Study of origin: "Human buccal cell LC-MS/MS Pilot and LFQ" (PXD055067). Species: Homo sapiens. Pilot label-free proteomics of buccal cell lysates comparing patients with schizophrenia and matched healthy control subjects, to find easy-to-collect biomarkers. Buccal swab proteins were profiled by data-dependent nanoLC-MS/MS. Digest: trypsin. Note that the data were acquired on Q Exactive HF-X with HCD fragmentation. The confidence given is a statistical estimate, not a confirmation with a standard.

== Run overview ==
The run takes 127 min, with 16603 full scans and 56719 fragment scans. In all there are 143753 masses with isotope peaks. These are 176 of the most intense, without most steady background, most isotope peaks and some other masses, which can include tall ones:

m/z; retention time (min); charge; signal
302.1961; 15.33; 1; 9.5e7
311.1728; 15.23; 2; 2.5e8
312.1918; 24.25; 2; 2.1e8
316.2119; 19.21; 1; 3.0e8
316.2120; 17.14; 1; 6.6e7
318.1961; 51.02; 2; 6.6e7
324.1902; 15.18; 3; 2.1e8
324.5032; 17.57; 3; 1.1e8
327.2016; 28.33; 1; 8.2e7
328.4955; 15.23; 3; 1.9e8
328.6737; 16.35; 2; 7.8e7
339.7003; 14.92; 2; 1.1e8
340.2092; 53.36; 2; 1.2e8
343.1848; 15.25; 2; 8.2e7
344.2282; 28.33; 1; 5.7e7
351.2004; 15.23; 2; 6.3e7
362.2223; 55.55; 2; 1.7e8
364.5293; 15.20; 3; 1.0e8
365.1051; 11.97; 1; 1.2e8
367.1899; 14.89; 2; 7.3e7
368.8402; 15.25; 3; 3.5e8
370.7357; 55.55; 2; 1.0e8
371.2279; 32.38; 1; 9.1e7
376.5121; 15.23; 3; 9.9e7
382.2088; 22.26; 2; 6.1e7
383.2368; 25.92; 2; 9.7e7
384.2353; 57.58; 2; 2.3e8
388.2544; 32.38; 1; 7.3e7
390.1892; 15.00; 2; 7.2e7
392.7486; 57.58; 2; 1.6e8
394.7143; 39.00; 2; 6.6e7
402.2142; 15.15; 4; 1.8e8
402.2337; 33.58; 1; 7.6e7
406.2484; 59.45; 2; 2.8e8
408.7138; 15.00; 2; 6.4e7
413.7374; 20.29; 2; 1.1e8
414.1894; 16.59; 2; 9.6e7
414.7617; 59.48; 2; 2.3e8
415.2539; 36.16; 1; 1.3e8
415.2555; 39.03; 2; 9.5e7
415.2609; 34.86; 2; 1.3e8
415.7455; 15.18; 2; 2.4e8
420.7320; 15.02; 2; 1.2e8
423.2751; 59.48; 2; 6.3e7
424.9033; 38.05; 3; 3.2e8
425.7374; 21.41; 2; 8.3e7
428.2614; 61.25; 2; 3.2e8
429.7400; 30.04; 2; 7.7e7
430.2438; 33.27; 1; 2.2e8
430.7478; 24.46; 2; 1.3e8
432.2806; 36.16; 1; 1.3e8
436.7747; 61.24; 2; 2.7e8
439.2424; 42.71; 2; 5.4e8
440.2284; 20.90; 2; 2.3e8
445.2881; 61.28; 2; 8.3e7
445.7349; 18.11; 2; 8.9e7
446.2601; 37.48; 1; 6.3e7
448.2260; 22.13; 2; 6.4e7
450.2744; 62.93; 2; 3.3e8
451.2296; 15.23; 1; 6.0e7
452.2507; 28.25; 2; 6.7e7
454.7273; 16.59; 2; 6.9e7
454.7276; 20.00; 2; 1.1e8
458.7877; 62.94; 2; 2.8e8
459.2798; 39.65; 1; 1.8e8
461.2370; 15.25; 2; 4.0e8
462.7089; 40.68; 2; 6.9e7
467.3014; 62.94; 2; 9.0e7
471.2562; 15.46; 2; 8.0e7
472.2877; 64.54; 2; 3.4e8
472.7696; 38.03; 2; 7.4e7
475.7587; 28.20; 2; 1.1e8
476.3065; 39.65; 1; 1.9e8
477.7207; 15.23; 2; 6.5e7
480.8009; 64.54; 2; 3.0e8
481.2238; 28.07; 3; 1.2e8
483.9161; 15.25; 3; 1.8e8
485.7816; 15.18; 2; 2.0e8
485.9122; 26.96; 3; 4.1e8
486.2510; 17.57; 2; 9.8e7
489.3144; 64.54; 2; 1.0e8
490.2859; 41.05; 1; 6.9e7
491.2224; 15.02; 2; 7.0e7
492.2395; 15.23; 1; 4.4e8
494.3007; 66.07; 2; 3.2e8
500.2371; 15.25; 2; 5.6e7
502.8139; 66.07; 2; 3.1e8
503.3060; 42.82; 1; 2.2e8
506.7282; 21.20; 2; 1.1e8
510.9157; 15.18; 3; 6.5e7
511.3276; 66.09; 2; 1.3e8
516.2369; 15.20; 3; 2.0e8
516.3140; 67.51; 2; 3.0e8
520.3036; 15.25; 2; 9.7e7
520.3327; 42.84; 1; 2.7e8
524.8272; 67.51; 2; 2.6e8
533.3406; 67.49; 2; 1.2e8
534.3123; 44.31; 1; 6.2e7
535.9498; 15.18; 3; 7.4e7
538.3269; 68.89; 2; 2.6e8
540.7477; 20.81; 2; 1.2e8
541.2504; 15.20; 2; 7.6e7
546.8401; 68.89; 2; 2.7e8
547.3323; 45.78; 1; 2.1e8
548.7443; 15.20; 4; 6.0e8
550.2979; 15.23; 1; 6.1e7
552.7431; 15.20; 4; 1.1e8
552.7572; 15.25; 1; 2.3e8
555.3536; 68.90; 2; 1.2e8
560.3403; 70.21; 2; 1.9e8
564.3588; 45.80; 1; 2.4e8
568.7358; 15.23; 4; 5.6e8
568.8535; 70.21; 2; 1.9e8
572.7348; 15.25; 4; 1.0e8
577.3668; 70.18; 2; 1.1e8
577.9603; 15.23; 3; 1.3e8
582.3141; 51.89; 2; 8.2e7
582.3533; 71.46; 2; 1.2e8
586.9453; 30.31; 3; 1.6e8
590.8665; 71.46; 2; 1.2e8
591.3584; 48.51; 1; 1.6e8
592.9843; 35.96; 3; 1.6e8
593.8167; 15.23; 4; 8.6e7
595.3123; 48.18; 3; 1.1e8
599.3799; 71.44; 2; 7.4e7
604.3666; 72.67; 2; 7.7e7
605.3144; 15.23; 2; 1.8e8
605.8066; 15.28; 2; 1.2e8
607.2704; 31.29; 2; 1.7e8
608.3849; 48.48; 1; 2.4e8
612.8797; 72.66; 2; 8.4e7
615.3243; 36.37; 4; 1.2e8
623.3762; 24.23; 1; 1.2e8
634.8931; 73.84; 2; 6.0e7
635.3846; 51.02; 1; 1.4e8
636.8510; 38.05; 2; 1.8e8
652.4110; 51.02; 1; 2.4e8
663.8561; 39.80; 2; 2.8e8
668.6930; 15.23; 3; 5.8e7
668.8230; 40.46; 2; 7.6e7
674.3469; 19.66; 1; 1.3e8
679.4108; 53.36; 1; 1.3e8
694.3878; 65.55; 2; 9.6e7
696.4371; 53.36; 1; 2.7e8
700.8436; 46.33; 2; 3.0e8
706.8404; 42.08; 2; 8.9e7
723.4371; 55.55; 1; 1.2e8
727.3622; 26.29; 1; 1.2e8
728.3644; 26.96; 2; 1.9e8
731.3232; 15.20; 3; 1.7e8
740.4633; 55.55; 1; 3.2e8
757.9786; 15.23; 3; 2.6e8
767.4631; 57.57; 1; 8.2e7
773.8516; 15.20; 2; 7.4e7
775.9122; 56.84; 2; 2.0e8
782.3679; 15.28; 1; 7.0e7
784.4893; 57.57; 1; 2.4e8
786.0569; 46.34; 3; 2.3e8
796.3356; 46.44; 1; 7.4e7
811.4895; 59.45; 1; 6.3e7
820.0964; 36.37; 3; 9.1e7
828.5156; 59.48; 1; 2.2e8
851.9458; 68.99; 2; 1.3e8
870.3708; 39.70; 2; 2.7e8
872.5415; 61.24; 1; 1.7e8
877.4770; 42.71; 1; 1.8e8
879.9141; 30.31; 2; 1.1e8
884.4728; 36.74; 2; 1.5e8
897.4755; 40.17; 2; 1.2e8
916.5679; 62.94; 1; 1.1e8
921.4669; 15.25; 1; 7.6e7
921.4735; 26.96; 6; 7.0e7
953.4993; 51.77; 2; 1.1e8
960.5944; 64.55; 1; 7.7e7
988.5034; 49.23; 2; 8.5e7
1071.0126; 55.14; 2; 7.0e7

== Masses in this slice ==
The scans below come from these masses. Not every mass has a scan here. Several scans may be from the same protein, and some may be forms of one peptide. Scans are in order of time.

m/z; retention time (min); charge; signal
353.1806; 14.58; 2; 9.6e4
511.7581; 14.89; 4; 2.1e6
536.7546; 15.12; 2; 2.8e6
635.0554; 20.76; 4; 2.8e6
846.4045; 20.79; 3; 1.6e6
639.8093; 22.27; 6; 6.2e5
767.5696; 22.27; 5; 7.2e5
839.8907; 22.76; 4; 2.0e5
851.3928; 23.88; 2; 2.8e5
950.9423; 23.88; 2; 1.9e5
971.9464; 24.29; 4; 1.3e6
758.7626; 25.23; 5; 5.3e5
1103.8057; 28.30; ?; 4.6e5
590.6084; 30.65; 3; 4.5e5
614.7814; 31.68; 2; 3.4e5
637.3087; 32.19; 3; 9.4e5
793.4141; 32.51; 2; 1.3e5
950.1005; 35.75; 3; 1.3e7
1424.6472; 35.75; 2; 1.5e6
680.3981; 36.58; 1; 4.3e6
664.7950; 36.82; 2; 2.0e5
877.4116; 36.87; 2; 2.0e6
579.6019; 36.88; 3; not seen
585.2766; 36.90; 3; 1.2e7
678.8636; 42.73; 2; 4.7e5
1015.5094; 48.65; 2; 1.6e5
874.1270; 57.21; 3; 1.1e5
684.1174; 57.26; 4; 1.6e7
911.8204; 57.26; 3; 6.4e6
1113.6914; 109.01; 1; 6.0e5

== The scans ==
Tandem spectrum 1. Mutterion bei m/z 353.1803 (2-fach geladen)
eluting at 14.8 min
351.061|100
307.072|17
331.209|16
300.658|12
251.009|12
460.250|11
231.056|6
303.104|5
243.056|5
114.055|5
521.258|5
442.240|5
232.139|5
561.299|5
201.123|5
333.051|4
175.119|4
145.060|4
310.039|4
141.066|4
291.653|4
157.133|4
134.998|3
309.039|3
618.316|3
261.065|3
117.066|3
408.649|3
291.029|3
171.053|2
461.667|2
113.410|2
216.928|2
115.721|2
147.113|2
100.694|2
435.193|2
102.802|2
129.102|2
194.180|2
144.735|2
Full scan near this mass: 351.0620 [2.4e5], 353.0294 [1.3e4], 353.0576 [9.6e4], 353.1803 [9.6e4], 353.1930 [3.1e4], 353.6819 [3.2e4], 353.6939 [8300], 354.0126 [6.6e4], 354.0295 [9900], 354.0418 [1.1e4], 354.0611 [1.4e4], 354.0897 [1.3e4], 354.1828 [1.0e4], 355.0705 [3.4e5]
Labelled peaks:
175.119 y1 +R
232.139 y2 +G
331.209 y3 +V
460.250 y4 +E
561.299 y5 +T
618.316 y6 +G
145.060 b2 +SG
442.240 y4-H2O
300.658 y6-H2O++
117.066 a2
Top candidate: SGTEVGR (near certain)
Protein: Cornulin (CRNN, Q9UBG3)

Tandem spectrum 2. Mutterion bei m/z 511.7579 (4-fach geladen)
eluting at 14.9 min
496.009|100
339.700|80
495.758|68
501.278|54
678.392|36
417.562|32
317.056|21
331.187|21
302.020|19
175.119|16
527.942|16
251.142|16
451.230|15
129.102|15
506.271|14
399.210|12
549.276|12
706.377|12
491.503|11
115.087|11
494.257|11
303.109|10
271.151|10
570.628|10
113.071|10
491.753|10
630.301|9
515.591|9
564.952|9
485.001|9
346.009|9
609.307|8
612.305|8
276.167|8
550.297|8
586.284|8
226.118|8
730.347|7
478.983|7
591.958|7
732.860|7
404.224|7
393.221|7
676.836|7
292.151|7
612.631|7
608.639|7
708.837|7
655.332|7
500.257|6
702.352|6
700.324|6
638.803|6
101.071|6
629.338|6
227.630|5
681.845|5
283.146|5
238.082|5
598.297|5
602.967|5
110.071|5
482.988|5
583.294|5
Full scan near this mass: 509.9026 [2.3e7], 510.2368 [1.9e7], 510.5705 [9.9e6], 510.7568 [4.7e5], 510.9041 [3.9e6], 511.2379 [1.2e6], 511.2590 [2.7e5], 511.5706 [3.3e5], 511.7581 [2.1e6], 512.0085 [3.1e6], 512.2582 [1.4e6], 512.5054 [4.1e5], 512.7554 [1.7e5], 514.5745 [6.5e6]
Labelled peaks:
175.119 y1 +R
276.167 y2 +T
404.224 y3 +Q
501.278 y4 +P
251.142 y4++
629.338 y5 +Q
393.221 y6++ +R
506.271 y8++ +PE
515.591 y12+++
549.276 y13+++ +T
591.958 y14+++ +Q
271.151 b2 +RN
399.210 b3 +Q
500.257 b4 +T
730.347 b6 +TE
612.305 y5-NH3
583.294 b5-H2O
292.151 b5-H2O++
702.352 a6
495.758 parent-CH4SO++++
101.071 Q immonium
496.009 parent-CH4SO++++ isotope
Top candidate: RNQTTEM(ox)RPERQPQTR (near certain)
Protein: Cornulin (CRNN, Q9UBG3)

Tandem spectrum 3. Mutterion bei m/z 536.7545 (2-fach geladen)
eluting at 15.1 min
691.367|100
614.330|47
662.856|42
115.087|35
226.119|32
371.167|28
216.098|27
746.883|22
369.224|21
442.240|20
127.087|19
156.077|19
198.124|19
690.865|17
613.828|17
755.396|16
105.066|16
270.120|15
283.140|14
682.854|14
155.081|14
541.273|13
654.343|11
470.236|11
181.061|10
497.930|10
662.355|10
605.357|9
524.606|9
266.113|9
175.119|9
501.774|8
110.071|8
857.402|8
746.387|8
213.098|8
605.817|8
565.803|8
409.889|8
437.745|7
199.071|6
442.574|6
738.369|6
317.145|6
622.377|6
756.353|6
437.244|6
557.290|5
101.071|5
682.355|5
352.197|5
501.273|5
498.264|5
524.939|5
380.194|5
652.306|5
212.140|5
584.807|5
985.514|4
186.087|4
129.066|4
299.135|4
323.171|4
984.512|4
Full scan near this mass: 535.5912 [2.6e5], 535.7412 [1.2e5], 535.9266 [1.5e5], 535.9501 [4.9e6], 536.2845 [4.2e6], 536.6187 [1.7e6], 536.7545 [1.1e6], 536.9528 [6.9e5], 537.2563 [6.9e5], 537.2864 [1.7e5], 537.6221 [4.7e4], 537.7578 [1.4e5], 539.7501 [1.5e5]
Labelled peaks:
156.077 y1 +H
213.098 y2 +G
270.120 y3 +G
371.167 y4 +T
470.236 y5 +V
541.273 y6 +A
216.098 b2 +SQ
317.145 b3 +T
652.306 y7-NH3
199.071 b2-NH3
299.135 b3-H2O
101.071 Q immonium
110.071 H immonium
Top candidate: SQTSQAVTGGH (near certain)
Protein: Cornulin (CRNN, Q9UBG3)

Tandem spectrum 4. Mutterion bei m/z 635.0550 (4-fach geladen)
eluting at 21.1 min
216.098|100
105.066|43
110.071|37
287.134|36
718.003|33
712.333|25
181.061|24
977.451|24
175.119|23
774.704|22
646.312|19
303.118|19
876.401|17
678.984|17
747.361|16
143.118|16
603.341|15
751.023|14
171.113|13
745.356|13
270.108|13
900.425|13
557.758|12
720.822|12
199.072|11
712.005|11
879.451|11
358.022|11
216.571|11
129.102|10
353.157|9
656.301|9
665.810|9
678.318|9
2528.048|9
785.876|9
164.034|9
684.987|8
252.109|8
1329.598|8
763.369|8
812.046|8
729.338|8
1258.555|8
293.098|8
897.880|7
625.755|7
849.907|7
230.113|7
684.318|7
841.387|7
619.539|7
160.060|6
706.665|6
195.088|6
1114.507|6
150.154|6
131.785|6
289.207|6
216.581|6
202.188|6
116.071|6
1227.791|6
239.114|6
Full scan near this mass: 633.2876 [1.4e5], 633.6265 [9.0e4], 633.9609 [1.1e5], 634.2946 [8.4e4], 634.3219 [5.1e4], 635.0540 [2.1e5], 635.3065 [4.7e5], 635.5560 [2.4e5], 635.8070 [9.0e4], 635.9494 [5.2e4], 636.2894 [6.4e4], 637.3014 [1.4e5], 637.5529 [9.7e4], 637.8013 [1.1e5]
Labelled peaks:
175.119 y1 +R
646.312 y5
747.361 y6 +T
876.401 y7 +E
977.451 y8 +T
1114.507 y9 +H
557.758 y9++
1258.555 y11 +GS
1329.598 y12 +A
729.338 y13++ +Q
785.876 y14++ +I
849.907 y15++ +Q
900.425 y16++ +T
684.318 y19+++ +GGH
718.003 y20+++ +T
751.023 y21+++ +V
774.704 y22+++ +A
216.098 b2 +SQ
287.134 b3 +A
656.301 y12-H2O++
720.822 y13-NH3++
841.387 y15-NH3++
199.072 b2-NH3
270.108 b3-NH3
143.118 internal AV-CO
171.113 internal AV
195.088 internal GH
230.113 internal TQ
239.114 internal HT
252.109 internal GGH
353.157 internal TGGH
110.071 H immonium
Top candidate: SQAVTGGHTQIQAGSHTETVEQDR (near certain)
Protein: Cornulin (CRNN, Q9UBG3)

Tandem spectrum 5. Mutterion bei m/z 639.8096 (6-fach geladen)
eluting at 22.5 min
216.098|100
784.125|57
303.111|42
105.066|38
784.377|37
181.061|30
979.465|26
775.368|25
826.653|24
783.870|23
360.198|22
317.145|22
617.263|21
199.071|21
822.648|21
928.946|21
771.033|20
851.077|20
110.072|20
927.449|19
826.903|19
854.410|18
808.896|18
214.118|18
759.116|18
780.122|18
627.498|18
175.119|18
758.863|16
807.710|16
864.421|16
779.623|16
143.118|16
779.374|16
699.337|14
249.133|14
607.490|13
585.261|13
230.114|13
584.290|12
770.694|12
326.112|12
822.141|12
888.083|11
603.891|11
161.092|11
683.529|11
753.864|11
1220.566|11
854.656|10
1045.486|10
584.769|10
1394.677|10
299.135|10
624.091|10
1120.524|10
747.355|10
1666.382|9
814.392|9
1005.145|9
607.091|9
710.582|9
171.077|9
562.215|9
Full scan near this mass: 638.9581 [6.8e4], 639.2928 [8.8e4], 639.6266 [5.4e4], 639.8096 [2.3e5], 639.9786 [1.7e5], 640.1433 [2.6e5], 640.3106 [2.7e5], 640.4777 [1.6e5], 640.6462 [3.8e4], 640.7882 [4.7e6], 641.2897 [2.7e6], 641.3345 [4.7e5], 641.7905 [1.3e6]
Labelled peaks:
175.119 y1 +R
360.198 y4 +GGA
249.133 y5++ +H
584.290 y6 +S
864.421 y16++
928.946 y17++ +E
979.465 y18++ +T
770.694 y22+++
851.077 y24+++ +IQ
927.449 y26+++ +TQ
216.098 b2 +SQ
317.145 b3 +T
826.903 b17++
1220.566 b36+++
199.071 b2-NH3
299.135 b3-H2O
585.261 b6-H2O
753.864 b15-H2O++
1045.486 b21-NH3++
110.072 H immonium
771.033 y22+++ isotope
Top candidate: SQTSQAVTGGHTQIQAGSHTETVEQDRSQTVSHGGAR (very likely)
Protein: Cornulin (CRNN, Q9UBG3)

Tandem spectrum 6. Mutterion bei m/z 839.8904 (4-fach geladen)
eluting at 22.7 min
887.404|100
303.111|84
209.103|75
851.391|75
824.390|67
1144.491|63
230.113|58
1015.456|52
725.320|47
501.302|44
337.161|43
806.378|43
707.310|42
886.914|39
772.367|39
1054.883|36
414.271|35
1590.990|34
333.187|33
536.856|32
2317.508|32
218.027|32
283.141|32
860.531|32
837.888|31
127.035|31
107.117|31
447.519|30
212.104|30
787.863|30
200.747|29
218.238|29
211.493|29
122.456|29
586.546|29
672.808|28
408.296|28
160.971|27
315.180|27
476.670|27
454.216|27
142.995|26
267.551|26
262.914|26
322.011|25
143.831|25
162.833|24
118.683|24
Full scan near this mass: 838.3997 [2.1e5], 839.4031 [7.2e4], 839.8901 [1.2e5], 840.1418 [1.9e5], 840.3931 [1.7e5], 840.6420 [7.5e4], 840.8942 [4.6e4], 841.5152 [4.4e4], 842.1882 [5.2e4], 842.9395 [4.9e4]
Labelled peaks:
333.187 y3 +TGR
772.367 y7
1015.456 y9 +QD
1144.491 y10 +E
672.808 y12++ +TV
851.391 y16++
886.914 y17++ +A
787.863 y31++++
209.103 b2 +AH
337.161 b3 +Q
725.320 b7
824.390 b8 +V
315.180 y3-H2O
707.310 b7-H2O
806.378 b8-H2O
454.216 b9-H2O++
212.104 internal QT-H2O
230.113 internal QT
Top candidate: AHQTGETVTGSGTQTQAGATQTVEQDSSHQTGR (very likely)
Protein: Cornulin (CRNN, Q9UBG3)

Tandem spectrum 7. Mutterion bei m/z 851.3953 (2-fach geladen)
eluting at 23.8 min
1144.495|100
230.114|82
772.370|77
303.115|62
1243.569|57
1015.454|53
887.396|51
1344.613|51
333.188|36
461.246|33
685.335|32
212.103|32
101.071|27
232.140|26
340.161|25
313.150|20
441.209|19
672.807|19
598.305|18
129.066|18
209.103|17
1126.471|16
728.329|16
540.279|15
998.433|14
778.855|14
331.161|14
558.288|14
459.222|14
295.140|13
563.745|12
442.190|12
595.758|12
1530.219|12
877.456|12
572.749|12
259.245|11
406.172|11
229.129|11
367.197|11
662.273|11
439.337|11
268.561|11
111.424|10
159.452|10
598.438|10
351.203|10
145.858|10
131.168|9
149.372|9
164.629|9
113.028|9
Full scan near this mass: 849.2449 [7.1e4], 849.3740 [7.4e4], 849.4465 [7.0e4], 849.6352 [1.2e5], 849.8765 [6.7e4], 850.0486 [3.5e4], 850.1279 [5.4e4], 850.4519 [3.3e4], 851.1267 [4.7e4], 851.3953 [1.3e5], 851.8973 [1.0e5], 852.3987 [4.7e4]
Relative to scan 6, the neutral mass is about 1654.76 Da lighter. Recurring here: that scan's y3, y7, y9, y10 and y12++.
Labelled peaks:
232.140 y2 +GR
333.188 y3 +T
461.246 y4 +Q
598.305 y5 +H
685.335 y6 +S
772.370 y7 +S
887.396 y8 +D
1015.454 y9 +Q
1144.495 y10 +E
572.749 y10++
1243.569 y11 +V
1344.613 y12 +T
672.807 y12++
129.066 b2 +GA
230.114 b3 +T
459.222 b5 +QT
558.288 b6 +V
998.433 y9-NH3
563.745 y10-H2O++
728.329 y13-NH3++
778.855 y14-NH3++
212.103 b3-H2O
340.161 b4-H2O
441.209 b5-H2O
442.190 b5-NH3
540.279 b6-H2O
101.071 a2
313.150 internal TQT-H2O
331.161 internal TQT
Top candidate: GATQTVEQDSSHQTGR (near certain)
Protein: Cornulin (CRNN, Q9UBG3)

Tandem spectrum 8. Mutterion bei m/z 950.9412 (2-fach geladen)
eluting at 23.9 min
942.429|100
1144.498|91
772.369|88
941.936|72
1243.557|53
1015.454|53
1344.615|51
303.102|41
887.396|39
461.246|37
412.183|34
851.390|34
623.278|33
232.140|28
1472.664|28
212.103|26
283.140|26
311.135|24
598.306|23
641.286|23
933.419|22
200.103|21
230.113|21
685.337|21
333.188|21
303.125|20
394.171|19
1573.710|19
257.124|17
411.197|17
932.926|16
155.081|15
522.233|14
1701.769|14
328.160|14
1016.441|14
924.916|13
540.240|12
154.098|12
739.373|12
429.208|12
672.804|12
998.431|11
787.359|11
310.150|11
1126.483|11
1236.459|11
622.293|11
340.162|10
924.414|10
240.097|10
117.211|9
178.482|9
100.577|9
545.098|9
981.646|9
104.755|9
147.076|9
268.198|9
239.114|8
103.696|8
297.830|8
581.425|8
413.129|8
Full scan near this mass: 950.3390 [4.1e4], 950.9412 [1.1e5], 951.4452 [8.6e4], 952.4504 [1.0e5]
Against scan 7, the neutral mass is about 199.09 Da heavier. The two peak together, so the shorter may have broken off the longer in the ion source. The peaks in common include scan 7's y6, y7, y8, y9, y10, y11, y12 and y12++. Shifted by that mass: scan 7's b2 to 328.160 (b4 here), b3 to 429.208 (b5 here).
Labelled peaks:
232.140 y2 +GR
333.188 y3 +T
461.246 y4 +Q
598.306 y5 +H
685.337 y6 +S
772.369 y7 +S
887.396 y8 +D
1015.454 y9 +Q
1144.498 y10 +E
1243.557 y11 +V
622.293 y11++
1344.615 y12 +T
672.804 y12++
1472.664 y13 +Q
1573.710 y14 +T
787.359 y14++
1701.769 y16 +GA
851.390 y16++
200.103 b2 +QA
257.124 b3 +G
328.160 b4 +A
429.208 b5 +T
998.431 y9-NH3
1126.483 y10-H2O
239.114 b3-H2O
240.097 b3-NH3
310.150 b4-H2O
311.135 b4-NH3
411.197 b5-H2O
412.183 b5-NH3
540.240 b6-NH3
641.286 b7-NH3
739.373 b8-H2O
941.936 parent-H2O++
942.429 parent-NH3++
212.103 internal TQ-H2O
230.113 internal TQ
Top candidate: QAGATQTVEQDSSHQTGR (near certain)
Protein: Cornulin (CRNN, Q9UBG3)

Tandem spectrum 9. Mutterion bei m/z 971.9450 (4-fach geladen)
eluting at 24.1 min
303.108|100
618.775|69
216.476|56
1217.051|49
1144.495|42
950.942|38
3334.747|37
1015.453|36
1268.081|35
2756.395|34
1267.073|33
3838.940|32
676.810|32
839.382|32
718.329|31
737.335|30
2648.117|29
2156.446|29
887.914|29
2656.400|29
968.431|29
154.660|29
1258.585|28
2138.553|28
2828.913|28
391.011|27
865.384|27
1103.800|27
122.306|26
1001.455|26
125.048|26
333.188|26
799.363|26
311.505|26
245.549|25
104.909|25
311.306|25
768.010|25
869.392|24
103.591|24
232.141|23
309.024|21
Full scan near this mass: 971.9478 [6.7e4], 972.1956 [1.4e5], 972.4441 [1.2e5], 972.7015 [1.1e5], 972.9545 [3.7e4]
Relative to scan 6, this peptide measures about 528.22 Da heavier. Recurring here: that scan's y3, y9 and y10. Shifted by that mass: that scan's b2 to 737.335 (b6 here), b3 to 865.384 (b7 here).
Labelled peaks:
232.141 y2 +GR
333.188 y3 +T
1015.453 y9
1144.495 y10 +E
950.942 y18++
1001.455 y19++ +T
1267.073 y25++
737.335 b6
865.384 b7 +Q
676.810 b12++
799.363 b15++ +TGS
869.392 y8-H2O
618.775 b11-NH3++
718.329 b13-H2O++
Top candidate: EQDRAHQTGETVTGSGTQTQAGATQTVEQDSSHQTGR (very likely)
Protein: Cornulin (CRNN, Q9UBG3)

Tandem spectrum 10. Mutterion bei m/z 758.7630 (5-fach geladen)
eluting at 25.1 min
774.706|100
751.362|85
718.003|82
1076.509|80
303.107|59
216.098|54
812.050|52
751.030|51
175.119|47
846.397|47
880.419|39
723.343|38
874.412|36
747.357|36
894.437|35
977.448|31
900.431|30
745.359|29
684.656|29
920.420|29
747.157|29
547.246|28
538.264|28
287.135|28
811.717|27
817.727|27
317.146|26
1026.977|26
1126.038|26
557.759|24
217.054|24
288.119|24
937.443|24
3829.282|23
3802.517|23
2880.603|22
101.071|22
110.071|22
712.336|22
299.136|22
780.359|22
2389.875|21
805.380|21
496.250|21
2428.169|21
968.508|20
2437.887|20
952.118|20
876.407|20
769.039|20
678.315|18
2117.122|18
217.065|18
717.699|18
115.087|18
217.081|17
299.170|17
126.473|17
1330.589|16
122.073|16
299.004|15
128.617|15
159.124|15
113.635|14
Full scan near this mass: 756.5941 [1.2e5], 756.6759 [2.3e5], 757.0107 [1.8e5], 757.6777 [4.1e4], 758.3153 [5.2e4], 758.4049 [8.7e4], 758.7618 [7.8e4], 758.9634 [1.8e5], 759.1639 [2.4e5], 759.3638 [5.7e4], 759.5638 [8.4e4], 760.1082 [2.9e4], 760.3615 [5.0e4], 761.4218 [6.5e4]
Labelled peaks:
175.119 y1 +R
547.246 y4 +EQD
747.357 y6 +TV
876.407 y7 +E
977.448 y8 +T
557.759 y9++ +H
900.431 y16++
1076.509 y20++
718.003 y20+++
1126.038 y21++ +V
751.030 y21+++
774.706 y22+++ +A
846.397 y24+++ +SQ
747.157 y35^5
288.119 b3 +GTE
538.264 b5 +IH
723.343 b7 +GQ
780.359 b8 +G
216.098 internal TGG
287.135 internal SQA
299.136 internal SQT-H2O
299.170 internal QAV
317.146 internal SQT
101.071 Q immonium
110.071 H immonium
751.362 y21+++ isotope
Top candidate: GTEIHGQGRSQTSQAVTGGHTQIQAGSHTETVEQDR via the M+1 peak (long shot); else GTEIHGQGRSQ(deam)TSQAVTGGHTQIQAGSHTETVEQDR (long shot); else GTEIHGQGRSQTSQ(deam)AVTGGHTQIQAGSHTETVEQDR (long shot); else GTEIHGQ(deam)GRSQTSQAVTGGHTQIQAGSHTETVEQDR (long shot)
Protein: Cornulin (CRNN, Q9UBG3)

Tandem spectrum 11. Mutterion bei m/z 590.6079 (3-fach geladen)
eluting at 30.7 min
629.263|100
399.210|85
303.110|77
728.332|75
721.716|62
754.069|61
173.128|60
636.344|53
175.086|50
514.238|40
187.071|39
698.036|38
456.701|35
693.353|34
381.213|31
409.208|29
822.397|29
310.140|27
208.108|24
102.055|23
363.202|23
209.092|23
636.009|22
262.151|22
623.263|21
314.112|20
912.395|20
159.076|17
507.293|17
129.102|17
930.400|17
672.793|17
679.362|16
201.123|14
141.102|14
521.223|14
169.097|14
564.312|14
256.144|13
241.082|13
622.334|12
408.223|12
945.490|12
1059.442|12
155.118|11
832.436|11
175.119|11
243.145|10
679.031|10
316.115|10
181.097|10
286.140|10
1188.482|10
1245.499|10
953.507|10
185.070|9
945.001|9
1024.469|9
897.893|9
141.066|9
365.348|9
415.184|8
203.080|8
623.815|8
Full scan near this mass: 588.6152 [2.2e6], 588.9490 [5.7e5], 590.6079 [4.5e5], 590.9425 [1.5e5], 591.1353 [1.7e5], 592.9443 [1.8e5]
Labelled peaks:
175.119 y1 +R
262.151 y2 +S
399.210 y3 +H
514.238 y4 +D
629.263 y5 +D
728.332 y6 +V
930.400 y7 +W(ox)
1059.442 y8 +E
1188.482 y9 +E
1245.499 y10 +G
623.263 y10++
672.793 y11++ +V
912.395 y7-H2O
456.701 y7-H2O++
521.223 y8-H2O++
208.108 b2-H2O
209.092 b2-NH3
310.140 b3-NH3
408.223 b4-H2O
409.208 b4-NH3
507.293 b5-H2O
564.312 b6-H2O
693.353 b7-H2O
822.397 b8-H2O
1024.469 b9-H2O
159.076 internal GE-CO
173.128 internal TV-CO
187.071 internal GE
201.123 internal TV
286.140 internal VGE
316.115 internal GEE
415.184 internal VGEE
102.055 E immonium
Top candidate: QPTVVGEEW(ox)VDDHSR (very likely)
Protein: Cornulin (CRNN, Q9UBG3)

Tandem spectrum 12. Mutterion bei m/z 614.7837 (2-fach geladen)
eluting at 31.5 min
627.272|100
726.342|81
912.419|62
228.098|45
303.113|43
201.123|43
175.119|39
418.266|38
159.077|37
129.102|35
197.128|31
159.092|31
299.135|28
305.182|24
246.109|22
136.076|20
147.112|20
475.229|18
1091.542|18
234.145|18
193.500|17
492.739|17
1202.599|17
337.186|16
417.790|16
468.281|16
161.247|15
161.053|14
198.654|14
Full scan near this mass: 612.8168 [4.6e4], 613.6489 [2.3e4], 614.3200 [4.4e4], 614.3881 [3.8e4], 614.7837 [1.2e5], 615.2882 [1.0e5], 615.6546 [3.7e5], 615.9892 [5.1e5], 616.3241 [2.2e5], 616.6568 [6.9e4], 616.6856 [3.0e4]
Labelled peaks:
175.119 y1 +R
627.272 y5
726.342 y6 +V
912.419 y7 +W
159.077 b2 +TG
246.109 b3 +S
228.098 b3-H2O
299.135 b4-H2O
136.076 Y immonium
159.092 W immonium
Top candidate: TGSAWVSSYDR (near certain)
Protein: Cornulin (CRNN, Q9UBG3)

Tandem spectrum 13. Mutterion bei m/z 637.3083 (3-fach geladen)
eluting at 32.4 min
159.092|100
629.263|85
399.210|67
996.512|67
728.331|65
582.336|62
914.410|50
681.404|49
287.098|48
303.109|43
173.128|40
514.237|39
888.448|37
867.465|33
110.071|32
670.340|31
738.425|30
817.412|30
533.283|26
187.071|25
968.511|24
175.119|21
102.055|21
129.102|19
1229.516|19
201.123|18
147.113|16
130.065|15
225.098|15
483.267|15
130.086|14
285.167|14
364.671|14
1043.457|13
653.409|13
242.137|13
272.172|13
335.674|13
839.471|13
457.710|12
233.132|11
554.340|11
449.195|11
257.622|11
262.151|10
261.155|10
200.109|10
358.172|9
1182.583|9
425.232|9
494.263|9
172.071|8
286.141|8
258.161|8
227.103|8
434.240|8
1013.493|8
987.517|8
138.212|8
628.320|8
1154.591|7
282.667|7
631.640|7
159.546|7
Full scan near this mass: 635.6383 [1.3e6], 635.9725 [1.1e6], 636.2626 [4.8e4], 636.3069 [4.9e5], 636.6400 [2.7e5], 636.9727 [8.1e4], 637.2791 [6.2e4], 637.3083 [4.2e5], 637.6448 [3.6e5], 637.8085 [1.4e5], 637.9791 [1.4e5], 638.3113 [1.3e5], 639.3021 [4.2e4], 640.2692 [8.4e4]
Relative to scan 11, this peptide measures about 140.10 Da heavier. The peaks in common include that scan's y1, y2, y3, y4, y5 and y6.
Labelled peaks:
175.119 y1 +R
262.151 y2 +S
399.210 y3 +H
200.109 y3++
514.237 y4 +D
257.622 y4++
629.263 y5 +D
728.331 y6 +V
364.671 y6++
914.410 y7 +W
457.710 y7++
1043.457 y8 +E
1229.516 y10 +GE
285.167 b2 +RQ
483.267 b4 +PT
242.137 b4++
582.336 b5 +V
681.404 b6 +V
738.425 b7 +G
867.465 b8 +E
434.240 b8++
996.512 b9 +E
1182.583 b10 +W
449.195 y7-NH3++
233.132 b4-H2O++
282.667 b5-H2O++
425.232 b8-H2O++
554.340 a5
653.409 a6
839.471 a8
968.511 a9
1154.591 a10
631.640 parent-NH3+++
173.128 internal TV-CO
187.071 internal GE
201.123 internal TV
225.098 internal HS
286.141 internal VGE
102.055 E immonium
110.071 H immonium
159.092 W immonium
Top candidate: RQPTVVGEEWVDDHSR (near certain)
Protein: Cornulin (CRNN, Q9UBG3)

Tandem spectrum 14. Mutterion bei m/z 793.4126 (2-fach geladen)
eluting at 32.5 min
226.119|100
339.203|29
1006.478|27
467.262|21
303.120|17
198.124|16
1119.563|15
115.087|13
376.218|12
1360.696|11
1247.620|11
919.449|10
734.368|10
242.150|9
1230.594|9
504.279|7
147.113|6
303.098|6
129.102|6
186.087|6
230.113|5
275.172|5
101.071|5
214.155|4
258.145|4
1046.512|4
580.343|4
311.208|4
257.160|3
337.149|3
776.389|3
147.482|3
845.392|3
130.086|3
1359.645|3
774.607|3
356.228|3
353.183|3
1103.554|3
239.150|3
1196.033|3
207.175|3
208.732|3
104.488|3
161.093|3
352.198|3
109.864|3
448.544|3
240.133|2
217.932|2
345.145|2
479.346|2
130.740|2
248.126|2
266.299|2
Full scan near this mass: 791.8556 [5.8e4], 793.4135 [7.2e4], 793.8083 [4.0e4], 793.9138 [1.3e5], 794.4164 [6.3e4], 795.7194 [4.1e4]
Labelled peaks:
147.113 y1 +K
275.172 y2 +Q
376.218 y3 +T
504.279 y4 +Q
734.368 y6 +TE
919.449 y8 +GQ
1006.478 y9 +S
1119.563 y10 +L
1247.620 y11 +Q
1360.696 y12 +I
226.119 b2 +PQ
339.203 b3 +I
467.262 b4 +Q
580.343 b5 +L
129.102 y1-H2O
130.086 y1-NH3
257.160 y2-H2O
258.145 y2-NH3
845.392 y7-NH3
1230.594 y11-NH3
198.124 a2
311.208 a3
186.087 internal GQ
214.155 internal QI-CO
230.113 internal QT
242.150 internal QI
101.071 Q immonium
Top candidate: PQIQLSGQTEQTQK (near certain)
Protein: Cornulin (CRNN, Q9UBG3)

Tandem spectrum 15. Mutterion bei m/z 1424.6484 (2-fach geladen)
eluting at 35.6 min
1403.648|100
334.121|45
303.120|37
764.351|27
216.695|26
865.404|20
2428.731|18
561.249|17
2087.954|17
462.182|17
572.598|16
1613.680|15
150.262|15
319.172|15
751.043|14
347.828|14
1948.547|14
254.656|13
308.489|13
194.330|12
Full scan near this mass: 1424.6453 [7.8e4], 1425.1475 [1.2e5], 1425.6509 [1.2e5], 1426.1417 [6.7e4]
Labelled peaks:
319.172 y3 +SGR
764.351 y8
865.404 y9 +T
1403.648 y15
334.121 b2 +WM(ox)
462.182 b3 +Q
561.249 b4 +V
Top candidate: WM(ox)QVSNPEAGETVPGGQAQTGASTESGR (very likely)
Protein: Cornulin (CRNN, Q9UBG3)

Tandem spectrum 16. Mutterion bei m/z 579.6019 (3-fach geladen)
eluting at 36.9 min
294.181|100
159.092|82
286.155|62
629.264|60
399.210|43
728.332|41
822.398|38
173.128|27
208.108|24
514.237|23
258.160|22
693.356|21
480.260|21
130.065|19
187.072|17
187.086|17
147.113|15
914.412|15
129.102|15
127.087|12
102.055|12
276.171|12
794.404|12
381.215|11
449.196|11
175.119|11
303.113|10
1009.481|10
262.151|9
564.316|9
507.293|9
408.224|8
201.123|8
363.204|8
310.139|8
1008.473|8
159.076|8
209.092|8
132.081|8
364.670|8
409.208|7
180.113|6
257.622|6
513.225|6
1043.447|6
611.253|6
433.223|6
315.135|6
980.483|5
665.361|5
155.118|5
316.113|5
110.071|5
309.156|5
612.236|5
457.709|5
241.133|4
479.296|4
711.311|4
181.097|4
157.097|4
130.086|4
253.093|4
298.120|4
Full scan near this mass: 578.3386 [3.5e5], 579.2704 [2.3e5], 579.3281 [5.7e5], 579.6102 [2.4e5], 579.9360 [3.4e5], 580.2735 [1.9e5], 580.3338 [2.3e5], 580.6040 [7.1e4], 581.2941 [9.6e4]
Against scan 11, the neutral mass is about 33.02 Da lighter. Shared peaks include that scan's y1, y2, y3, y4, y5 and y6.
Labelled peaks:
175.119 y1 +R
262.151 y2 +S
399.210 y3 +H
514.237 y4 +D
257.622 y4++
629.264 y5 +D
315.135 y5++
728.332 y6 +V
364.670 y6++
914.412 y7 +W
457.709 y7++
1043.447 y8 +E
209.092 b2 +(pyro)-QP
310.139 b3 +T
409.208 b4 +V
611.253 y5-H2O
612.236 y5-NH3
711.311 y6-NH3
449.196 y7-NH3++
513.225 y8-H2O++
181.097 a2
381.215 a4
316.113 internal GEE
102.055 E immonium
110.071 H immonium
159.092 W immonium
Top candidate: (pyro)-QPTVVGEEWVDDHSR (near certain)
Protein: Cornulin (CRNN, Q9UBG3)

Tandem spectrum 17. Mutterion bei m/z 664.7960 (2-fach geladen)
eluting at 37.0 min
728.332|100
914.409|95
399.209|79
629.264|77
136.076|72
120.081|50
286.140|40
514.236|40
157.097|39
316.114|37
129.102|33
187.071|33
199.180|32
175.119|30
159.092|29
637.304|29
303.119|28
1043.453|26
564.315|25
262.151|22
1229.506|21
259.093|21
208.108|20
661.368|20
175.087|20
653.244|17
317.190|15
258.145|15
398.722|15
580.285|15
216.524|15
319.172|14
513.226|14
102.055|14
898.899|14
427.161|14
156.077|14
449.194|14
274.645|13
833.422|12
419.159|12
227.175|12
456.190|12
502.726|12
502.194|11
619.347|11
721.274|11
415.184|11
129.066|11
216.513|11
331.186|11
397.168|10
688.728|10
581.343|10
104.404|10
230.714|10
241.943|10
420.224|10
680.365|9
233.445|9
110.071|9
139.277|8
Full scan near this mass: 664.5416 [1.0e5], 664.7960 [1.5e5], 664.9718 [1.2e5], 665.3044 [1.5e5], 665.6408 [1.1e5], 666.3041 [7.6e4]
Relative to scan 13, this peptide measures about 581.33 Da lighter. Shared peaks include that scan's y1, y2, y3, y4, y5, y6, y7 and y8. Shifted by that mass: scan 13's b7 to 157.097 (b2 here), b8 to 286.140 (b3 here), b9 to 415.184 (b4 here).
Labelled peaks:
175.119 y1 +R
262.151 y2 +S
399.209 y3 +H
514.236 y4 +D
629.264 y5 +D
728.332 y6 +V
914.409 y7 +W
1043.453 y8 +E
157.097 b2 +VG
286.140 b3 +E
415.184 b4 +E
449.194 y7-NH3++
513.226 y8-H2O++
397.168 b4-H2O
129.102 a2
258.145 a3
187.071 internal GE
259.093 internal EE
316.114 internal GEE
502.194 internal GEEW
102.055 E immonium
110.071 H immonium
159.092 W immonium
Top candidate: VGEEWVDDHSR (near certain)
Protein: Cornulin (CRNN, Q9UBG3)

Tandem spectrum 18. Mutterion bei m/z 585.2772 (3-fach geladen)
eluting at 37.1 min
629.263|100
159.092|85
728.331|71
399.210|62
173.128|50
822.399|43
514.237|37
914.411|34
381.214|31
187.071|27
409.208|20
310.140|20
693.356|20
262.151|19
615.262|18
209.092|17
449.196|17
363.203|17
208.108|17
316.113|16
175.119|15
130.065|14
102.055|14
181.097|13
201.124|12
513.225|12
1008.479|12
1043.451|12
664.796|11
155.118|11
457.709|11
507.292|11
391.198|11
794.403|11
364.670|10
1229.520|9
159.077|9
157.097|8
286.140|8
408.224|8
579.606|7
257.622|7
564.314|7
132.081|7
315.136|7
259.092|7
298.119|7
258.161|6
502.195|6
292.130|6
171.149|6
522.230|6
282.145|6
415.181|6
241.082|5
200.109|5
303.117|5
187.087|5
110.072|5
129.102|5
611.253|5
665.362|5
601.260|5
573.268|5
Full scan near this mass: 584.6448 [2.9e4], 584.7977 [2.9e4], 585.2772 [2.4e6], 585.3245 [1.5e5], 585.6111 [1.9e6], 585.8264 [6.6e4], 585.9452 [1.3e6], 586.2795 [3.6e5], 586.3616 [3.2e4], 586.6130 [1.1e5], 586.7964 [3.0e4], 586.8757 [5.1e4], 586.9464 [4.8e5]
Relative to scan 11, this peptide measures about 15.99 Da lighter. The peaks in common include scan 11's y1, y2, y3, y4, y5 and y6. Shifted by that mass, divided by the ion's charge: that scan's y7 to 914.411, y8 to 1043.451, y10 to 1229.520, y10++ to 615.262, y11++ to 664.796.
Labelled peaks:
175.119 y1 +R
262.151 y2 +S
399.210 y3 +H
200.109 y3++
514.237 y4 +D
257.622 y4++
629.263 y5 +D
315.136 y5++
728.331 y6 +V
364.670 y6++
914.411 y7 +W
457.709 y7++
1043.451 y8 +E
522.230 y8++
1229.520 y10 +GE
615.262 y10++
664.796 y11++ +V
611.253 y5-H2O
449.196 y7-NH3++
513.225 y8-H2O++
208.108 b2-H2O
209.092 b2-NH3
310.140 b3-NH3
408.224 b4-H2O
409.208 b4-NH3
507.292 b5-H2O
564.314 b6-H2O
693.356 b7-H2O
822.399 b8-H2O
1008.479 b9-H2O
579.606 parent-NH3+++
129.102 internal VG-CO
157.097 internal VG
159.077 internal GE-CO
173.128 internal TV-CO
187.071 internal GE
201.124 internal TV
241.082 internal EE-H2O
259.092 internal EE
286.140 internal VGE
316.113 internal GEE
415.181 internal VGEE
502.195 internal GEEW
102.055 E immonium
110.072 H immonium
159.092 W immonium
Top candidate: QPTVVGEEWVDDHSR (near certain)
Protein: Cornulin (CRNN, Q9UBG3)

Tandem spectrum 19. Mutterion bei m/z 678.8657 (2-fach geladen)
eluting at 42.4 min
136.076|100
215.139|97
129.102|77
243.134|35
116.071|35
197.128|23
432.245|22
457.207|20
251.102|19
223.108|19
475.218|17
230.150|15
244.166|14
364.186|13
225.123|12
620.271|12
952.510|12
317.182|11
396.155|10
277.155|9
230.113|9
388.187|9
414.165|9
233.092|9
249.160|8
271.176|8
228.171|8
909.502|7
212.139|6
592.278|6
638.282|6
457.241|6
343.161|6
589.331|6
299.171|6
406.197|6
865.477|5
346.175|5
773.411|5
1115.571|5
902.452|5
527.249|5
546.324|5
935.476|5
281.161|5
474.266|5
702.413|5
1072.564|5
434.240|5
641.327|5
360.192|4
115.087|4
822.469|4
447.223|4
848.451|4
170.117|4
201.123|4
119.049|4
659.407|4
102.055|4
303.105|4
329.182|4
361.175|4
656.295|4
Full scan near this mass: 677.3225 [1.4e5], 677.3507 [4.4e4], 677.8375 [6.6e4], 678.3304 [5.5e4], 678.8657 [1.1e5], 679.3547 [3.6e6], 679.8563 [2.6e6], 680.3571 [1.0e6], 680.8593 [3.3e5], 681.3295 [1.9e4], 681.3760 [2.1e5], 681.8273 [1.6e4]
Labelled peaks:
116.071 y1 +P
244.166 y2 +K
432.245 y4 +ST
243.134 b2 +EL
406.197 b3 +Y
656.295 b5 +SY
225.123 b2-H2O
388.187 b3-H2O
475.218 b4-H2O
638.282 b5-H2O
102.055 a1
215.139 a2
212.139 internal TK-H2O
223.108 internal YS-CO
230.150 internal TK
233.092 internal YS-H2O
249.160 internal LY-CO
251.102 internal YS
277.155 internal LY
299.171 internal STK-H2O
317.182 internal STK
346.175 internal LYS-H2O
364.186 internal LYS
396.155 internal YSY-H2O
414.165 internal YSY
527.249 internal LYSY
136.076 Y immonium
Top candidate: ELYSYLRSTKP (very likely)
Protein: Cornulin (CRNN, Q9UBG3)
Looks chimeric with: LNDLEDALQQAK [z=2] - b3 343.161, y4 474.266, y7 773.411, y8 902.452

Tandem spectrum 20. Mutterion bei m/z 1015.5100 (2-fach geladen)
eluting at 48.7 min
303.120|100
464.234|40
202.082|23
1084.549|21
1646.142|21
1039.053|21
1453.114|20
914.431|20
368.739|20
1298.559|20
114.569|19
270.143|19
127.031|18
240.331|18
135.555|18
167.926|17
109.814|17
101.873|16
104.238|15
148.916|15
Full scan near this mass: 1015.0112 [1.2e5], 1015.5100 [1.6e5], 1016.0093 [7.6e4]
Labelled peaks:
464.234 y4
914.431 y8
1084.549 y10 +GL
Top candidate: SN(deam)TLERSGVGLSSYLSTEK via the M+1 peak (toss-up); else SNTLERSGVGLSSYLSTEK via the M+2 peak (long shot)
Protein: Specifically androgen-regulated gene protein (SARG, Q9BW04), if the peptide is right

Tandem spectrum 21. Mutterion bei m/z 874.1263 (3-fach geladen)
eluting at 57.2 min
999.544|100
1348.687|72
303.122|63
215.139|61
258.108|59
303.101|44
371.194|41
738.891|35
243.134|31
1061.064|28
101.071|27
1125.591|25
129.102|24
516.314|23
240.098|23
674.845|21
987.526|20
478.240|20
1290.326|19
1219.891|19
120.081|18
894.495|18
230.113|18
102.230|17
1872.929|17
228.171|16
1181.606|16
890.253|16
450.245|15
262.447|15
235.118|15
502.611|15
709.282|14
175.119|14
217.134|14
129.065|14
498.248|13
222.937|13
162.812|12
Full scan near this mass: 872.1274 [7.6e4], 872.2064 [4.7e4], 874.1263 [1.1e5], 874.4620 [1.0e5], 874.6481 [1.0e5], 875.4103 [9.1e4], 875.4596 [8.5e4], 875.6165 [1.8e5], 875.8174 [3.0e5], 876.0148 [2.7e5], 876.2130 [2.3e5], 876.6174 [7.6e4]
Labelled peaks:
175.119 y1 +R
516.314 y4 +EVL
999.544 y9
1348.687 y12 +PHD
674.845 y12++
738.891 y13++ +K
894.495 y16++ +VIV
987.526 y18++ +AD
1061.064 y19++ +F
1125.591 y20++ +E
243.134 b2 +LE
371.194 b3 +Q
1872.929 b17-H2O
215.139 a2
228.171 internal VK
230.113 internal EQ-CO
235.118 internal PH
240.098 internal EQ-H2O
258.108 internal EQ
478.240 internal KPHD
101.071 Q immonium
120.081 F immonium
Top candidate: LEQEFADVIVKPHDPATVDEVLR (very likely)
Protein: Cornulin (CRNN, Q9UBG3)

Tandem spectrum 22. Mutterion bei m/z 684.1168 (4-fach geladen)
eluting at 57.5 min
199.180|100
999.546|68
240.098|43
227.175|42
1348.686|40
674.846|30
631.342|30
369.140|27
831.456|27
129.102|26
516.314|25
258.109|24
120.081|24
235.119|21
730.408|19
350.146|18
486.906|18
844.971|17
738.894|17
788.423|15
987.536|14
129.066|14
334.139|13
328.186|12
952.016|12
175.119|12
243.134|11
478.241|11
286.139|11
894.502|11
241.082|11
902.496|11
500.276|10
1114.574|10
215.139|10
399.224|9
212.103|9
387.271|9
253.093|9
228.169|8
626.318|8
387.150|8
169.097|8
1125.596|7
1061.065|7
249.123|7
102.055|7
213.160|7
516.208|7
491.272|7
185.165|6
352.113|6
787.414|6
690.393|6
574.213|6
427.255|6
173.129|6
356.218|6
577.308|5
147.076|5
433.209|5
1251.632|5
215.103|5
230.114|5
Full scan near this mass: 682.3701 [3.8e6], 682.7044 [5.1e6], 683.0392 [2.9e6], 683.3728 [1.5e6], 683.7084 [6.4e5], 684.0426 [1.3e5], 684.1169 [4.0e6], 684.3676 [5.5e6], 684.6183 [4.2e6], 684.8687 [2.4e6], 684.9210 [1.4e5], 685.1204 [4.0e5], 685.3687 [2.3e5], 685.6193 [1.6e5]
Against scan 21, the neutral mass is about 113.08 Da heavier. Recurring here: that scan's y9, y12, y12++, y13++, y16++, y18++, y19++ and y20++. Shifted by that mass: scan 21's b2 to 356.218 (b3 here).
Labelled peaks:
175.119 y1 +R
387.271 y3 +VL
516.314 y4 +E
631.342 y5 +D
730.408 y6 +V
831.456 y7 +T
902.496 y8 +A
999.546 y9 +P
500.276 y9++
1114.574 y10 +D
1251.632 y11 +H
626.318 y11++
1348.686 y12 +P
674.846 y12++
738.894 y13++ +K
788.423 y14++ +V
844.971 y15++ +I
894.502 y16++ +V
987.536 y18++ +AD
1061.065 y19++ +F
1125.596 y20++ +E
227.175 b2 +LL
356.218 b3 +E
491.272 y9-H2O++
199.180 a2
169.097 internal PA
185.165 internal VI-CO
213.160 internal VI
215.103 internal DV
215.139 internal LE-CO
228.169 internal VK
230.114 internal EQ-CO
235.119 internal PH
240.098 internal EQ-H2O
243.134 internal LE
253.093 internal HD
258.109 internal EQ
286.139 internal ADV
328.186 internal DVI
334.139 internal FAD
350.146 internal PHD
369.140 internal EQE-H2O
387.150 internal EQE
399.224 internal ADVI
427.255 internal DVIV
433.209 internal FADV
478.241 internal KPHD
102.055 E immonium
120.081 F immonium
Top candidate: LLEQEFADVIVKPHDPATVDEVLR (near certain)
Protein: Cornulin (CRNN, Q9UBG3)

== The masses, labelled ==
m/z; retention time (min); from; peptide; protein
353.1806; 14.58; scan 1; SGTEVGR; CRNN
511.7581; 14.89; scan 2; RNQTTEM(ox)RPERQPQTR; CRNN
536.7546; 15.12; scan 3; SQTSQAVTGGH; CRNN
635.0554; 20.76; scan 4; SQAVTGGHTQIQAGSHTETVEQDR; CRNN
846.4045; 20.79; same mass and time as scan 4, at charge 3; SQAVTGGHTQIQAGSHTETVEQDR; CRNN
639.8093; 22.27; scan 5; SQTSQAVTGGHTQIQAGSHTETVEQDRSQTVSHGGAR; CRNN
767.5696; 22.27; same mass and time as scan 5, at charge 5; SQTSQAVTGGHTQIQAGSHTETVEQDRSQTVSHGGAR; CRNN
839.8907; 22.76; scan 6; AHQTGETVTGSGTQTQAGATQTVEQDSSHQTGR; CRNN
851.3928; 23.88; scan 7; GATQTVEQDSSHQTGR; CRNN
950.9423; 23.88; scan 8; QAGATQTVEQDSSHQTGR; CRNN
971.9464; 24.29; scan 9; EQDRAHQTGETVTGSGTQTQAGATQTVEQDSSHQTGR; CRNN
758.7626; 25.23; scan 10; GTEIHGQGRSQTSQAVTGGHTQIQAGSHTETVEQDR via the M+1 peak (uncertain); CRNN
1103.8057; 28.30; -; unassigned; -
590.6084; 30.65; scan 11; QPTVVGEEW(ox)VDDHSR; CRNN
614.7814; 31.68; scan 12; TGSAWVSSYDR; CRNN
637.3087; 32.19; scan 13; RQPTVVGEEWVDDHSR; CRNN
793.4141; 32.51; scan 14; PQIQLSGQTEQTQK; CRNN
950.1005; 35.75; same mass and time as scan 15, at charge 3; WM(ox)QVSNPEAGETVPGGQAQTGASTESGR; CRNN
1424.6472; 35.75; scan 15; WM(ox)QVSNPEAGETVPGGQAQTGASTESGR; CRNN
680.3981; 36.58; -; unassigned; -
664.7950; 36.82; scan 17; VGEEWVDDHSR; CRNN
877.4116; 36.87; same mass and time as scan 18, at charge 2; QPTVVGEEWVDDHSR; CRNN
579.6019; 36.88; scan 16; (pyro)-QPTVVGEEWVDDHSR; CRNN
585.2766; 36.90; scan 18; QPTVVGEEWVDDHSR; CRNN
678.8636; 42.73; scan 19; ELYSYLRSTKP; CRNN
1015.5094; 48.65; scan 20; SN(deam)TLERSGVGLSSYLSTEK via the M+1 peak (only a guess); SARG, if the peptide is right
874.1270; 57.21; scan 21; LEQEFADVIVKPHDPATVDEVLR; CRNN
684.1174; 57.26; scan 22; LLEQEFADVIVKPHDPATVDEVLR; CRNN
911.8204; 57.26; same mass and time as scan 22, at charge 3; LLEQEFADVIVKPHDPATVDEVLR; CRNN
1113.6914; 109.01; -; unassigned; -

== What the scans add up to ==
- Scans 1, 2, 3, 4, 5, 6, 7, 8, 9, 10, 11, 12, 13, 14, 15, 16, 17, 18, 19, 21 and 22: 19 peptides of Cornulin (CRNN, Q9UBG3). These scans cover residues 36-59, 119-125, 159-169, 181-194, 200-252, 276-286, 327-372, 387-414, 433-448 and 485-495 of its 495 residues.